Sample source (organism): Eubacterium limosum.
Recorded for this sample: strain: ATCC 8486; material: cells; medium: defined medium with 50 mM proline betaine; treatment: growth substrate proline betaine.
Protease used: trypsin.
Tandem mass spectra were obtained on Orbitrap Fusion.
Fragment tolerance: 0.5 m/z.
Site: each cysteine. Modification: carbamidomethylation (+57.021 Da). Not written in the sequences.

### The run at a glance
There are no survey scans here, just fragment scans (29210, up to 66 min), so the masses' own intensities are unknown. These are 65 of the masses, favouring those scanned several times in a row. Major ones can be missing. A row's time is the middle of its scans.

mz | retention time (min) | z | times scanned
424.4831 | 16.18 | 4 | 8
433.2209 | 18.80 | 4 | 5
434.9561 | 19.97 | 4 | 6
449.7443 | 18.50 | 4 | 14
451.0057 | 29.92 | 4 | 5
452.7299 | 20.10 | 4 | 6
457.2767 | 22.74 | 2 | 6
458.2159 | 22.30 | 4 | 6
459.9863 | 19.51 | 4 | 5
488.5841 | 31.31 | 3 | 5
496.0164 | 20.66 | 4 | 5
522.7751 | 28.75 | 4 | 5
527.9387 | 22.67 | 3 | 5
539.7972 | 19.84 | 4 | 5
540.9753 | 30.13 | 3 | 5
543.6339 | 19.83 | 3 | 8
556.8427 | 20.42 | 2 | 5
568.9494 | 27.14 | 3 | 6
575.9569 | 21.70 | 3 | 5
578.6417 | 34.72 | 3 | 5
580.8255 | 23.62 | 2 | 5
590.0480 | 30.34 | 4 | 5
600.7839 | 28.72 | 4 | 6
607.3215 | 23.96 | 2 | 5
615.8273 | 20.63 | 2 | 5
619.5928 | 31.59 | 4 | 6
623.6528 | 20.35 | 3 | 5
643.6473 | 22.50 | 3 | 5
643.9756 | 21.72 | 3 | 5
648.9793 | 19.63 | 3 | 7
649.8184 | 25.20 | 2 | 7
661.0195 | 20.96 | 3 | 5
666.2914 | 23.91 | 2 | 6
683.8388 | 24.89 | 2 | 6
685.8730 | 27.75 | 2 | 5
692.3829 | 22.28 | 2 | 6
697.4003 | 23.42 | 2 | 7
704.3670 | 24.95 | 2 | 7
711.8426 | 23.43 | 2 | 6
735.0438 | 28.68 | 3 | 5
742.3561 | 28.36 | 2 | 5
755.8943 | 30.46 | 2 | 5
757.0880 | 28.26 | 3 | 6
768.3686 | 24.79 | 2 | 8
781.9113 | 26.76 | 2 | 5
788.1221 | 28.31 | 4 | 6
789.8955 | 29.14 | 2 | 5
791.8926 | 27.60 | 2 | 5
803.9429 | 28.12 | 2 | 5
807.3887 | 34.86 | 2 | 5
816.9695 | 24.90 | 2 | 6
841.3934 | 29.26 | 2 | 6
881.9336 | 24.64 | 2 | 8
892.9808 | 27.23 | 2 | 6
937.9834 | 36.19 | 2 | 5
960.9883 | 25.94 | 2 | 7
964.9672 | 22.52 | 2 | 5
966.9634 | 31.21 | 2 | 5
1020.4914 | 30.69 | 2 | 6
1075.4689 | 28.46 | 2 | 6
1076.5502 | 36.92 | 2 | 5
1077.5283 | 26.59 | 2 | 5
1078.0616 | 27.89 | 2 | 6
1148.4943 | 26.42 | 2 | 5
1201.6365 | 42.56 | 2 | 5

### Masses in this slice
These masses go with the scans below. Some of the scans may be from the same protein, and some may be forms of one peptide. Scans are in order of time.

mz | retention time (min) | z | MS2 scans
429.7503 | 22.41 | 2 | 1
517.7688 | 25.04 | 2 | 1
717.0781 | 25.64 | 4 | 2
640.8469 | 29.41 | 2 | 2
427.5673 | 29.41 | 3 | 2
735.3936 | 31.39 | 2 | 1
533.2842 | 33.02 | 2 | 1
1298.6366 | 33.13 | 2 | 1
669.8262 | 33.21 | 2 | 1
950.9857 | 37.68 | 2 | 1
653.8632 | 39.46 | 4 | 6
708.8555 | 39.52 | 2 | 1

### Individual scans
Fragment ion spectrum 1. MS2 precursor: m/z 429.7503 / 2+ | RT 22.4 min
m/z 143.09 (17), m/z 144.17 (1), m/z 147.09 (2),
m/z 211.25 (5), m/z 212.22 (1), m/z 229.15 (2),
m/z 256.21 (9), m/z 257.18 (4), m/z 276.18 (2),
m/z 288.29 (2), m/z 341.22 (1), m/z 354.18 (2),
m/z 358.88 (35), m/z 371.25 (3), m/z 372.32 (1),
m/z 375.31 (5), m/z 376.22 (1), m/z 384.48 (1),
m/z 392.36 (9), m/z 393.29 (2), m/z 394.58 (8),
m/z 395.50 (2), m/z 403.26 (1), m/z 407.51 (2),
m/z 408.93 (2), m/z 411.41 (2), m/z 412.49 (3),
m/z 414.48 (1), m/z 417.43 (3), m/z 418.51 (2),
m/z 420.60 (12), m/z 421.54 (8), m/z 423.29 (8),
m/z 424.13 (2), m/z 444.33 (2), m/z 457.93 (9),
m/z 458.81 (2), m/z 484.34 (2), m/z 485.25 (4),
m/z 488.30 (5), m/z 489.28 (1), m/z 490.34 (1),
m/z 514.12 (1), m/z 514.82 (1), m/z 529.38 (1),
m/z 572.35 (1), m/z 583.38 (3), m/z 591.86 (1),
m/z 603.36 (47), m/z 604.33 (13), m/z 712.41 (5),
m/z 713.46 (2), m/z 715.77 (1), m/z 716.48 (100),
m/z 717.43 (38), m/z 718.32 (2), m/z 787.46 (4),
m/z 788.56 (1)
Hits:
1. AAIDLVEK, 99%
From: Adenine phosphoribosyltransferase (apt, A0AAC9W333)
Assigned peaks: 143.09 = b2, 147.09 = y1, 256.21 = b3, 276.18 = y2, 354.18 = b4-NH3, 358.88 = y6²⁺, 371.25 = b4, 375.31 = y3, 376.22 = y3 isotope, 394.58 = y7²⁺, 420.60 = parent-H2O²⁺, 488.30 = y4, 489.28 = y4 isotope, 583.38 = b6, 603.36 = y5, 604.33 = y5 isotope, 712.41 = b7, 713.46 = b7 isotope, 716.48 = y6, 717.43 = y6 isotope, 787.46 = y7, 788.56 = y7 isotope

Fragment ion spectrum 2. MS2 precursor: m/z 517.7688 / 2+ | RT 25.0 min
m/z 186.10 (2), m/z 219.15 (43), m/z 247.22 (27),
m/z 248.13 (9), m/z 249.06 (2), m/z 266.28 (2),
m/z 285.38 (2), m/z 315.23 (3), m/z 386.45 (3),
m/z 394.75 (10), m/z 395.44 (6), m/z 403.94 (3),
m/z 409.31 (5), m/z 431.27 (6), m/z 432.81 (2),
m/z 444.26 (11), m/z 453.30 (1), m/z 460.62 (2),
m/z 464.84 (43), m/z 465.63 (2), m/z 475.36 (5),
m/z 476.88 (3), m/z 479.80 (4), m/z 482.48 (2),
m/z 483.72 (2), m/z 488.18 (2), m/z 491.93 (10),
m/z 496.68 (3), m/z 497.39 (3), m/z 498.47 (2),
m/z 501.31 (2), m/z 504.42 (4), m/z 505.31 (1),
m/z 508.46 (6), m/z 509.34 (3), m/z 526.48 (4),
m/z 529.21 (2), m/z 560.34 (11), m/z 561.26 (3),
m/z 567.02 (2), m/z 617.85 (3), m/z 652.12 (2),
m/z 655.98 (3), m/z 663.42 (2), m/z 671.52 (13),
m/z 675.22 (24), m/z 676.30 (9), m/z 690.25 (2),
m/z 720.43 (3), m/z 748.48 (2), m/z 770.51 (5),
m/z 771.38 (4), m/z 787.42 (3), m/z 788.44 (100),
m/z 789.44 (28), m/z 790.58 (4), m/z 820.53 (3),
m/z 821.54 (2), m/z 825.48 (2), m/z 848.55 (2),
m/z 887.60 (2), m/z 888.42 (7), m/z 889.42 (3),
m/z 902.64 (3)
Hits:
1. FVIDEFHK, 99%
From: Adenine phosphoribosyltransferase (apt, A0AAC9W333)
Assigned peaks: 219.15 = a2, 247.22 = b2, 266.28 = y2-H2O, 394.75 = y6²⁺, 431.27 = y3, 444.26 = y7²⁺, 475.36 = b4, 560.34 = y4, 561.26 = y4 isotope, 675.22 = y5, 676.30 = y5 isotope, 770.51 = y6-H2O, 788.44 = y6, 789.44 = y6 isotope, 887.60 = y7, 888.42 = b7, 889.42 = b7 isotope

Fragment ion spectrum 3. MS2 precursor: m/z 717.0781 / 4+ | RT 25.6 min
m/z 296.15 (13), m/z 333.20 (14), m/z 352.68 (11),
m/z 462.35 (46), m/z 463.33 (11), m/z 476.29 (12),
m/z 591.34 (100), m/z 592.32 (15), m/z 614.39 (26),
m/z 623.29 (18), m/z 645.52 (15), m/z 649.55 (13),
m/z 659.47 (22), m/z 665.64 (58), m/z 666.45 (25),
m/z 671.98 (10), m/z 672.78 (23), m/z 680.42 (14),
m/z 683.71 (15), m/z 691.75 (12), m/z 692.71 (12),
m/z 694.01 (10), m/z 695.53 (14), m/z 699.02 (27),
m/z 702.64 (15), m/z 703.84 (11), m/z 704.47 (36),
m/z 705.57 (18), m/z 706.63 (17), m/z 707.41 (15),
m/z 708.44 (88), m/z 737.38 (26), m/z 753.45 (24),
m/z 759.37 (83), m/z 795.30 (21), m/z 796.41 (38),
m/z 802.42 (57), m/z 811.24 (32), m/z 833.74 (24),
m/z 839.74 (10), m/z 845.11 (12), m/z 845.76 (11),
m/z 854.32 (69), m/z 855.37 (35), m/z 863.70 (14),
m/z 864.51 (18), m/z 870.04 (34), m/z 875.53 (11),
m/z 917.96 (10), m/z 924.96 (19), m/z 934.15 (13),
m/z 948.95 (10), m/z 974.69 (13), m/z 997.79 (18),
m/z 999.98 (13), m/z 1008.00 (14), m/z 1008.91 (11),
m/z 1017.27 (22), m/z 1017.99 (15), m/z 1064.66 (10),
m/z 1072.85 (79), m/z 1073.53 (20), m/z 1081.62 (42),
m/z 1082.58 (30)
Hits:
1. EEAGEKDIPFESEEKENAELEEGTR, 99%
From: G5 domain-containing protein (B2M23_04100, A0AAC9QSG2)
Assigned peaks: 333.20 = y3, 462.35 = y4, 463.33 = y4 isotope, 591.34 = y5, 592.32 = y5 isotope, 665.64 = y17³⁺, 704.47 = y6, 705.57 = y6 isotope, 759.37 = b7, 811.24 = y14²⁺, 870.04 = y23³⁺, 875.53 = y15²⁺, 948.95 = y16²⁺, 997.79 = y17²⁺, 1017.27 = b18²⁺, 1081.62 = b19²⁺

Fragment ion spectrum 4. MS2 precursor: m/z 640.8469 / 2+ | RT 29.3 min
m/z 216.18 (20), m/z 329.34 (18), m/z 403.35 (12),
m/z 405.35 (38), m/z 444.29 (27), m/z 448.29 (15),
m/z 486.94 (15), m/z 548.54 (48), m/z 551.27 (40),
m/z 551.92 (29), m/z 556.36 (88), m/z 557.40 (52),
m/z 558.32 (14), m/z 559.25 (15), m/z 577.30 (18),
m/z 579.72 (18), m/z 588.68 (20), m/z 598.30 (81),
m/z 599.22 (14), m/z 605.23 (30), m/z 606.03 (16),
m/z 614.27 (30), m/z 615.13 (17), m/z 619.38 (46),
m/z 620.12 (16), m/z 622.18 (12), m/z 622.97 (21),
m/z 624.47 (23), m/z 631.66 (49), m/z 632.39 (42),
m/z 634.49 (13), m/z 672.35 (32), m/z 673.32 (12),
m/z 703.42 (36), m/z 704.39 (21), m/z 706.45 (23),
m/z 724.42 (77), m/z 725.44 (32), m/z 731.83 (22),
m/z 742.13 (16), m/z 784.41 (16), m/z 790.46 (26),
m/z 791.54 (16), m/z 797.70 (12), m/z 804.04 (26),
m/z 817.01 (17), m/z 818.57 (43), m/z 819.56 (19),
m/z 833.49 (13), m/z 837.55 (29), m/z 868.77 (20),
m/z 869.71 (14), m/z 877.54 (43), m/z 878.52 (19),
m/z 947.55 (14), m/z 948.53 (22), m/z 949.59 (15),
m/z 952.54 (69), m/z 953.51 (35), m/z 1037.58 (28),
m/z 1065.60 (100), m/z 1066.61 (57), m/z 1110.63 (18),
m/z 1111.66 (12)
Hits:
1. SKIDIFEGFPK, 99%
From: Adenine phosphoribosyltransferase (apt, A0AAC9W333)
Assigned peaks: 216.18 = b2, 329.34 = b3, 444.29 = b4, 448.29 = y4, 577.30 = y5, 631.66 = parent-H2O²⁺, 706.45 = y6-H2O, 724.42 = y6, 725.44 = y6 isotope, 833.49 = b7, 837.55 = y7, 952.54 = y8, 953.51 = y8 isotope, 1037.58 = b9, 1065.60 = y9, 1066.61 = y9 isotope

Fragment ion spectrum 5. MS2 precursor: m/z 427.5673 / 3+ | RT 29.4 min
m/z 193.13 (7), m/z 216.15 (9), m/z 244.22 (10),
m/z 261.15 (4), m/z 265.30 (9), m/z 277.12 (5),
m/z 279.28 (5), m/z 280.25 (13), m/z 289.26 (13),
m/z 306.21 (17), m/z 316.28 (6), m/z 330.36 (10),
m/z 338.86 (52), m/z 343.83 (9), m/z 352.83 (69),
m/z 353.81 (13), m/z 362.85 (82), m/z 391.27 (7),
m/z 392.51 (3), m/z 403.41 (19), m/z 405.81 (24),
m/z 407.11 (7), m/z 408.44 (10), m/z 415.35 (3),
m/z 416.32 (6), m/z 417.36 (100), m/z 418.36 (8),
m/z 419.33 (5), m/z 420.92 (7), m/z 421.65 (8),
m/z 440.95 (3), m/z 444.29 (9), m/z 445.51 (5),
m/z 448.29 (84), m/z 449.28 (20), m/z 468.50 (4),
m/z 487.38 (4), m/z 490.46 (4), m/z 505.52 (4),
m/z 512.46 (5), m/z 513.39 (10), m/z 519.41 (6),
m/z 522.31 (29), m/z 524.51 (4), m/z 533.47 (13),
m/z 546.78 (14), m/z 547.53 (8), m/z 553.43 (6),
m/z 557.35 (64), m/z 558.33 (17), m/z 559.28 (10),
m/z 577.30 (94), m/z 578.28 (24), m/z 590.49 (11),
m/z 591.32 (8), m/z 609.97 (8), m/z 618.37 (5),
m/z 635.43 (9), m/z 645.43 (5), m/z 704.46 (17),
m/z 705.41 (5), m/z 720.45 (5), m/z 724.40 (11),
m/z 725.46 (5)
Same neutral mass as scan 4, at another charge and at about the same time. Shared peaks include scan 4's b2, b4, y4, y5 and y6.
Hits:
1. SKIDIFEGFPK, 99%
From: Adenine phosphoribosyltransferase (apt, A0AAC9W333)
Assigned peaks: 216.15 = b2, 244.22 = y2, 279.28 = b5²⁺, 289.26 = y5²⁺, 343.83 = b6-H2O²⁺, 352.83 = b6²⁺, 362.85 = y6²⁺, 391.27 = y3, 408.44 = b7-H2O²⁺, 417.36 = b7²⁺, 444.29 = b4, 448.29 = y4, 449.28 = y4 isotope, 519.41 = b9²⁺, 533.47 = y9²⁺, 557.35 = b5, 558.33 = b5 isotope, 577.30 = y5, 578.28 = y5 isotope, 704.46 = b6, 705.41 = b6 isotope, 724.40 = y6, 725.46 = y6 isotope

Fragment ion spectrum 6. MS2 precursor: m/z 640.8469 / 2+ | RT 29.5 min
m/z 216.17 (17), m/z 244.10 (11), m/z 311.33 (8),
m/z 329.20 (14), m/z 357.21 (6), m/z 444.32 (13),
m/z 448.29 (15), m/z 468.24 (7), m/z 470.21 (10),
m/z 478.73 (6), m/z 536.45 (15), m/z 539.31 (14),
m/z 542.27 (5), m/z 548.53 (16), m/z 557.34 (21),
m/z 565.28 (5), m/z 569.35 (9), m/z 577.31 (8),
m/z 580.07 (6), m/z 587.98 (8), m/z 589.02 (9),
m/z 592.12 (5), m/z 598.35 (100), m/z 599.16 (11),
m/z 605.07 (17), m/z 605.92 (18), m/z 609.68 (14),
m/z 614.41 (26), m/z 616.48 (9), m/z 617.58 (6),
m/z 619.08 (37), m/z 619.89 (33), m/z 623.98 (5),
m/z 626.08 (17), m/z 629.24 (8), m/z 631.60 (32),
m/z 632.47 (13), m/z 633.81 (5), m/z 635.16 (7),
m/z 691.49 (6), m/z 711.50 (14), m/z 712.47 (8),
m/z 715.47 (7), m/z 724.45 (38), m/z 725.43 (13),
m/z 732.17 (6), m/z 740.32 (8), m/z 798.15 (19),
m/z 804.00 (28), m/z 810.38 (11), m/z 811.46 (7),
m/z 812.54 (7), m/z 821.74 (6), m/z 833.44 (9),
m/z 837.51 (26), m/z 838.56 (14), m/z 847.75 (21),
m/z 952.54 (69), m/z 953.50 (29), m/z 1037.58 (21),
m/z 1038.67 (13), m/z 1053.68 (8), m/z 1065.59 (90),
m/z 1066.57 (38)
The same precursor as scan 4 and at about the same time. Shared peaks include that scan's b7, b9, y4, y5, y6, y7, y8 and y9.
Hits:
1. SKIDIFEGFPK, 99%
From: Adenine phosphoribosyltransferase (apt, A0AAC9W333)
Assigned peaks: 216.17 = b2, 244.10 = y2, 311.33 = b3-H2O, 329.20 = b3, 444.32 = b4, 448.29 = y4, 539.31 = b5-H2O, 557.34 = b5, 577.31 = y5, 631.60 = parent-H2O²⁺, 724.45 = y6, 725.43 = y6 isotope, 833.44 = b7, 837.51 = y7, 838.56 = y7 isotope, 952.54 = y8, 953.50 = y8 isotope, 1037.58 = b9, 1038.67 = b9 isotope, 1065.59 = y9, 1066.57 = y9 isotope

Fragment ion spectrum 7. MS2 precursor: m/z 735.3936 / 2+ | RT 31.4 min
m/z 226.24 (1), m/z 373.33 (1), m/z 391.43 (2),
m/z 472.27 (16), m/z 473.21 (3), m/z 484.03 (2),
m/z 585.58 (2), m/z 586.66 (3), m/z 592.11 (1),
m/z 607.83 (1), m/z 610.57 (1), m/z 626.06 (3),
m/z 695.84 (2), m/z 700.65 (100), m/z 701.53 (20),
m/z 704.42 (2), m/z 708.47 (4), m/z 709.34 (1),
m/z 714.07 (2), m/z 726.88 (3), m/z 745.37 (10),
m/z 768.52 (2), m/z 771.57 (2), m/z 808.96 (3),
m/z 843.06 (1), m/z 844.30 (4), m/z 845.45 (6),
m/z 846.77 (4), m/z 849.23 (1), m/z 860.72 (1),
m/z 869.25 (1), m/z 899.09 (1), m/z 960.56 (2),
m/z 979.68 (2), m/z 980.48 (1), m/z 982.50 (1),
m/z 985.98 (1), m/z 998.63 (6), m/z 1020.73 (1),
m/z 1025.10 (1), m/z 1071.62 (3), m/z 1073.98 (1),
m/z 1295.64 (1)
Hits:
1. ALDVNLVCIPEAR, 99%
From: Adenine phosphoribosyltransferase (apt, A0AAC9W333)
Assigned peaks: 472.27 = y4, 473.21 = y4 isotope, 708.47 = b7-NH3, 709.34 = b7-NH3 isotope, 745.37 = y6, 844.30 = y7, 998.63 = b9, 1071.62 = y9

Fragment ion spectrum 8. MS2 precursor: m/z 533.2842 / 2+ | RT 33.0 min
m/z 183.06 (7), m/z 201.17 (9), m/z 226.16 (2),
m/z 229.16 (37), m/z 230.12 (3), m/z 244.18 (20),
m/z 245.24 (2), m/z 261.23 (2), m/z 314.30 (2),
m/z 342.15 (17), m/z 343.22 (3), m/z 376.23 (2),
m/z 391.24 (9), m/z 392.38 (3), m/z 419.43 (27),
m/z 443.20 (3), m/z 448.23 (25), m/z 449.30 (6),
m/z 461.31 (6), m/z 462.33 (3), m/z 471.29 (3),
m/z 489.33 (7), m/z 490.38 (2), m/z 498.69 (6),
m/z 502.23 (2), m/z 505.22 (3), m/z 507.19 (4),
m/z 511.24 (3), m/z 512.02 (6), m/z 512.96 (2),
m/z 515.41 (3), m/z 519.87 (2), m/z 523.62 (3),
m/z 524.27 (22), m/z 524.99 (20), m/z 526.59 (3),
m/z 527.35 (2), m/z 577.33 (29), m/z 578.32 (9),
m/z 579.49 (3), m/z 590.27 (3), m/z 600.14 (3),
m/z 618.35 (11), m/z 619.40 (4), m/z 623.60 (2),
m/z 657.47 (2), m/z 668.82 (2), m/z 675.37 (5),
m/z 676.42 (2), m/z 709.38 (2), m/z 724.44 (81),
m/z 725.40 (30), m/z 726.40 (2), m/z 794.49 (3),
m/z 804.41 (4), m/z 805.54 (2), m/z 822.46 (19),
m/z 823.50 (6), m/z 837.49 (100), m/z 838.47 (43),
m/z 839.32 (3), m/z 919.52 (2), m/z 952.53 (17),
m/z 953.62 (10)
Against scan 4, this peptide measures about 215.13 Da lighter. The peaks in common include scan 4's y4, y5, y6, y7 and y8. Moved by the same mass: scan 4's b4 to 229.16 (b2 here), b7 to 618.35 (b5 here), b9 to 822.46 (b7 here).
Hits:
1. IDIFEGFPK, 99%
From: Adenine phosphoribosyltransferase (apt, A0AAC9W333)
Assigned peaks: 201.17 = a2, 226.16 = y2-H2O, 229.16 = b2, 244.18 = y2, 314.30 = a3, 342.15 = b3, 391.24 = y3, 392.38 = y3 isotope, 419.43 = y7²⁺, 448.23 = y4, 449.30 = y4 isotope, 461.31 = a4, 471.29 = b4-H2O, 489.33 = b4, 490.38 = b4 isotope, 524.27 = parent-H2O²⁺, 577.33 = y5, 578.32 = y5 isotope, 618.35 = b5, 619.40 = b5 isotope, 675.37 = b6, 676.42 = b6 isotope, 724.44 = y6, 725.40 = y6 isotope, 794.49 = a7, 804.41 = b7-H2O, 805.54 = b7-H2O isotope, 822.46 = b7, 823.50 = b7 isotope, 837.49 = y7, 838.47 = y7 isotope, 919.52 = b8, 952.53 = y8, 953.62 = y8 isotope

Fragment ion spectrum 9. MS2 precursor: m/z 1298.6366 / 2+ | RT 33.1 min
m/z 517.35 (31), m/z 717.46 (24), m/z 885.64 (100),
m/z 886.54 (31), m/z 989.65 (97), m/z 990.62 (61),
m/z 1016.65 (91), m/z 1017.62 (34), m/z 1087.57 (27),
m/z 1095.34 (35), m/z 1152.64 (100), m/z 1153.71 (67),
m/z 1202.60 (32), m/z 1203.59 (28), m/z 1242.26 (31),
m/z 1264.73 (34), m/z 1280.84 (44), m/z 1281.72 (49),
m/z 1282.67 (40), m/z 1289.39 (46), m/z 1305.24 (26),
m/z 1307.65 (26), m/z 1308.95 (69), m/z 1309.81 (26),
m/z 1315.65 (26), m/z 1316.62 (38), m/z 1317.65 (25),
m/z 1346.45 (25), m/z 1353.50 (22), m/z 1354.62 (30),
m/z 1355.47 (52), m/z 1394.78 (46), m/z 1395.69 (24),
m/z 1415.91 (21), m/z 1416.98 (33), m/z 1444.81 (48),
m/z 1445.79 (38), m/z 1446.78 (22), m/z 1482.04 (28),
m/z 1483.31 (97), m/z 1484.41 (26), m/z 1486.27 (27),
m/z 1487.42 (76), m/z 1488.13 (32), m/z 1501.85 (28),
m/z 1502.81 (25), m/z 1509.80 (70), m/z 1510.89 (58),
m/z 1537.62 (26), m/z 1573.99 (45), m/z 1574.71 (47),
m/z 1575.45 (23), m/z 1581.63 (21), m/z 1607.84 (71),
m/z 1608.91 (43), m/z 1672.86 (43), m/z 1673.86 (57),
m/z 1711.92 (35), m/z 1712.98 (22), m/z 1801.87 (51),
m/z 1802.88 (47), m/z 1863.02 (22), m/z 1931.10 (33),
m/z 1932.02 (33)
Hits:
1. LPGEVVAEEYDLEYGTNTVEIQK, 99%
From: Adenine phosphoribosyltransferase (apt, A0AAC9W333)
Assigned peaks: 517.35 = y4, 717.46 = y6, 989.65 = y9, 990.62 = y9 isotope, 1087.57 = b10, 1152.64 = y10, 1153.71 = y10 isotope, 1202.60 = b11, 1203.59 = b11 isotope, 1242.26 = y22²⁺, 1281.72 = y11, 1282.67 = y11 isotope, 1289.39 = parent-H2O²⁺, 1315.65 = b12, 1394.78 = y12, 1395.69 = y12 isotope, 1444.81 = b13, 1445.79 = b13 isotope, 1509.80 = y13, 1510.89 = y13 isotope, 1607.84 = b14, 1608.91 = b14 isotope, 1672.86 = y14, 1801.87 = y15, 1802.88 = y15 isotope, 1863.02 = b17-NH3, 1931.10 = y16, 1932.02 = y16 isotope

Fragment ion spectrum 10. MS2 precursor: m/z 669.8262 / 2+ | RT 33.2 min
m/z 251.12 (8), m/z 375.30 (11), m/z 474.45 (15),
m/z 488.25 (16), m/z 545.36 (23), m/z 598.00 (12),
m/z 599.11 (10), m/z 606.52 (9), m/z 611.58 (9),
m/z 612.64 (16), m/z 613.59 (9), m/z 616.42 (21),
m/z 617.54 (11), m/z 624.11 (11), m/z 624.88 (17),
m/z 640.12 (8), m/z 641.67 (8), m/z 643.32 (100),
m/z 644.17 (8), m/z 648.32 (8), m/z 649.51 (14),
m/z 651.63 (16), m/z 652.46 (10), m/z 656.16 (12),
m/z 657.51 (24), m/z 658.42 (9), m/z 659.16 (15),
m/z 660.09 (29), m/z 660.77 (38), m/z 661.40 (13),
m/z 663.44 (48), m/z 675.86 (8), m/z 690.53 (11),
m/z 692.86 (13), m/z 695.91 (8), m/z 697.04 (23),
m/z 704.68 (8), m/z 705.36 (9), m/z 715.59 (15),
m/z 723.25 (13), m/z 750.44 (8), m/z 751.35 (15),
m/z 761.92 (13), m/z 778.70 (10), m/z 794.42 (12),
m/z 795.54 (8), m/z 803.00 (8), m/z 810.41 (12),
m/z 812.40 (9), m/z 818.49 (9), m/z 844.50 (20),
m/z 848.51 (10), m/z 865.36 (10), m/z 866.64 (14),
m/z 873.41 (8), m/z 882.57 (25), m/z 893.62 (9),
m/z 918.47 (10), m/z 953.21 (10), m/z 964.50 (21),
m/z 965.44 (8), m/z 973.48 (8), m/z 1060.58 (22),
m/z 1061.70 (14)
Hits: none found

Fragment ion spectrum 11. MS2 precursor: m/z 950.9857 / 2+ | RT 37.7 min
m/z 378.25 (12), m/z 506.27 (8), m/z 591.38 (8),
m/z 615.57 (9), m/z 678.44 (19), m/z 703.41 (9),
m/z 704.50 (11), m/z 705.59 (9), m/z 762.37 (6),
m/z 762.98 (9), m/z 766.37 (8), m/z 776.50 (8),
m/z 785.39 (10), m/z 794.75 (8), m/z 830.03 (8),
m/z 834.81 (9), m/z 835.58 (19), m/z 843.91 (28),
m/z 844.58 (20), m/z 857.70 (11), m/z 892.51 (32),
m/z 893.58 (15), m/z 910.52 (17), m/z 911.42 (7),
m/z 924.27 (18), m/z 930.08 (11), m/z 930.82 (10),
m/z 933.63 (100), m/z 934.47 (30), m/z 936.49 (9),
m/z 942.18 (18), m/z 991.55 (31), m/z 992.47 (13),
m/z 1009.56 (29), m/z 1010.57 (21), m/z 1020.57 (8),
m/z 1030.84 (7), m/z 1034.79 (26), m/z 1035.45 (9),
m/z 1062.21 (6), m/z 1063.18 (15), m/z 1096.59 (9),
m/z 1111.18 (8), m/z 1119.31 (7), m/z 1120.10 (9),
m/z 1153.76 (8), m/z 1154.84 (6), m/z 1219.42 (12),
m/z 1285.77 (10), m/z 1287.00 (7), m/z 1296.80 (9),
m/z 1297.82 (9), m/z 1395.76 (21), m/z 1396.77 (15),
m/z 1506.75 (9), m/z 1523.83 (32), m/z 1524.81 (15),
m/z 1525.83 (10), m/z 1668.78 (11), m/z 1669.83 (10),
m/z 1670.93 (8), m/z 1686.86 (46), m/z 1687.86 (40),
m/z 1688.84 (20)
Hits:
1. ENLKDYFVSSLVQYPV, 99%
From: Adenine phosphoribosyltransferase (apt, A0AAC9W333)
Assigned peaks: 378.25 = y3, 506.27 = y4, 762.37 = b13²⁺, 843.91 = b14²⁺, 892.51 = y8, 893.58 = y8 isotope, 910.52 = b7, 911.42 = b7 isotope, 942.18 = parent-H2O²⁺, 991.55 = y9, 1009.56 = b8, 1010.57 = b8 isotope, 1096.59 = b9, 1296.80 = b11, 1395.76 = b12, 1396.77 = b12 isotope, 1506.75 = b13-NH3, 1523.83 = b13, 1524.81 = b13 isotope, 1668.78 = b14-H2O, 1686.86 = b14, 1687.86 = b14 isotope

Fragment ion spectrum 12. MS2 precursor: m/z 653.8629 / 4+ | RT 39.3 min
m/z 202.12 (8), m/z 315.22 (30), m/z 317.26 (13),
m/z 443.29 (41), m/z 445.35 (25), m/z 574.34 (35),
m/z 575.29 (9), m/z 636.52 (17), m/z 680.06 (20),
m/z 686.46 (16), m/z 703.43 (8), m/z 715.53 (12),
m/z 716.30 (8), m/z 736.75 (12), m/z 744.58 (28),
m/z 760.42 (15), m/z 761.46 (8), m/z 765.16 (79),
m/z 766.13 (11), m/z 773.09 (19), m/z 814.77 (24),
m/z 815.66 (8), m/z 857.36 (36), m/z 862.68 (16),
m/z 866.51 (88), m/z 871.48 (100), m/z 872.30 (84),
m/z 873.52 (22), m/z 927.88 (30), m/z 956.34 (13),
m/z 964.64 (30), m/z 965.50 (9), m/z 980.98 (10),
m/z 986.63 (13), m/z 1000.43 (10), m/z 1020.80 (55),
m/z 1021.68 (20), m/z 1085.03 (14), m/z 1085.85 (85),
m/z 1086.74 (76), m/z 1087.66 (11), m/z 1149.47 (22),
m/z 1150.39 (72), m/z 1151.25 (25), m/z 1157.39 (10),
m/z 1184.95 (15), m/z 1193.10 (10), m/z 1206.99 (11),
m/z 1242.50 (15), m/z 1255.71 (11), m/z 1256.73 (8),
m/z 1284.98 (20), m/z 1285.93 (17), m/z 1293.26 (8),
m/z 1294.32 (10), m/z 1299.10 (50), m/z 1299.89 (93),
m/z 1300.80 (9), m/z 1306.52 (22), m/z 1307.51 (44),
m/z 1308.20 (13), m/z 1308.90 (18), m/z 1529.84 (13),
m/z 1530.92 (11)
Hits: unidentified

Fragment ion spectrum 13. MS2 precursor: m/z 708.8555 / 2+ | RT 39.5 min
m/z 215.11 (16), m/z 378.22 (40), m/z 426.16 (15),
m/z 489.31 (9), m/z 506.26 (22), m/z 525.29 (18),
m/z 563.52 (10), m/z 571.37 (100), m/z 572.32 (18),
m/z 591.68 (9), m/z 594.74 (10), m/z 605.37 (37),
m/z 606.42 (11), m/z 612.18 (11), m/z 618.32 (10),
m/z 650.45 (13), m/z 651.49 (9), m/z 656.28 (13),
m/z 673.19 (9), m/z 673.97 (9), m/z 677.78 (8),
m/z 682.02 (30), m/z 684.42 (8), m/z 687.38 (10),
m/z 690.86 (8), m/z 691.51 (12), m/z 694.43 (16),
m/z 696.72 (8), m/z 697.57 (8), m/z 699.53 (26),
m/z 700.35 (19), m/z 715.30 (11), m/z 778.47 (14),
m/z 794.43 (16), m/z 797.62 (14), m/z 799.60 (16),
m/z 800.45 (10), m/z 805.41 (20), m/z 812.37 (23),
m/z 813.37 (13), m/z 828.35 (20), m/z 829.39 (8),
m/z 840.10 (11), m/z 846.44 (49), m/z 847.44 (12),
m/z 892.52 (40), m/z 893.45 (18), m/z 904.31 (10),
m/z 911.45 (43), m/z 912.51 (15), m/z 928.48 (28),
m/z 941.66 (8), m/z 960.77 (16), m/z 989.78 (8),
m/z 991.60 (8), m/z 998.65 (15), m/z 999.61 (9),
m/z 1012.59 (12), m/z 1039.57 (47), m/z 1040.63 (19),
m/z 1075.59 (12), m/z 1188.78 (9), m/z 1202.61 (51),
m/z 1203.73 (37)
Compared with scan 11, this peptide measures about 484.26 Da lighter. The peaks in common include scan 11's y3, y4, y8 and y9. Shifted by that mass: scan 11's b7 to 426.16 (b3 here), b8 to 525.29 (b4 here), b9 to 612.18 (b5 here), b11 to 812.37 (b7 here), b12 to 911.45 (b8 here).
Hits:
1. DYFVSSLVQYPV, 99%
From: Adenine phosphoribosyltransferase (apt, A0AAC9W333)
Assigned peaks: 215.11 = y2, 378.22 = y3, 426.16 = b3, 506.26 = y4, 525.29 = b4, 605.37 = y5, 606.42 = y5 isotope, 612.18 = b5, 794.43 = b7-H2O, 805.41 = y7, 812.37 = b7, 813.37 = b7 isotope, 892.52 = y8, 911.45 = b8, 912.51 = b8 isotope, 991.60 = y9, 1039.57 = b9, 1040.63 = b9 isotope, 1202.61 = b10, 1203.73 = b10 isotope

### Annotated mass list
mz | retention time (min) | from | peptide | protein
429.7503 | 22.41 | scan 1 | AAIDLVEK | apt
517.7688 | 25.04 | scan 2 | FVIDEFHK | apt
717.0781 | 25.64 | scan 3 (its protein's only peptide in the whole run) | EEAGEKDIPFESEEKENAELEEGTR | G5 domain-containing protein (A0AAC9QSG2) (rests on one peptide)
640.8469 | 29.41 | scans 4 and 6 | SKIDIFEGFPK | apt
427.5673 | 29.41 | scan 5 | SKIDIFEGFPK | apt
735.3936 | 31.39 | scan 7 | ALDVNLVCIPEAR | apt
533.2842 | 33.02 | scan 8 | IDIFEGFPK | apt
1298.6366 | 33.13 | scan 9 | LPGEVVAEEYDLEYGTNTVEIQK | apt
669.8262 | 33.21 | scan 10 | not assigned | -
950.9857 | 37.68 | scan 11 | ENLKDYFVSSLVQYPV | apt
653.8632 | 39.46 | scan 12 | not assigned | -
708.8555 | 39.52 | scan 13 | DYFVSSLVQYPV | apt

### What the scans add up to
- Scans 1, 2, 4, 5, 6, 7, 8, 9, 11 and 13: 8 peptides of Adenine phosphoribosyltransferase (apt, A0AAC9W333). These scans cover residues 5-15, 35-42, 46-58, 83-105, 129-136 and 157-172 of its 172 residues.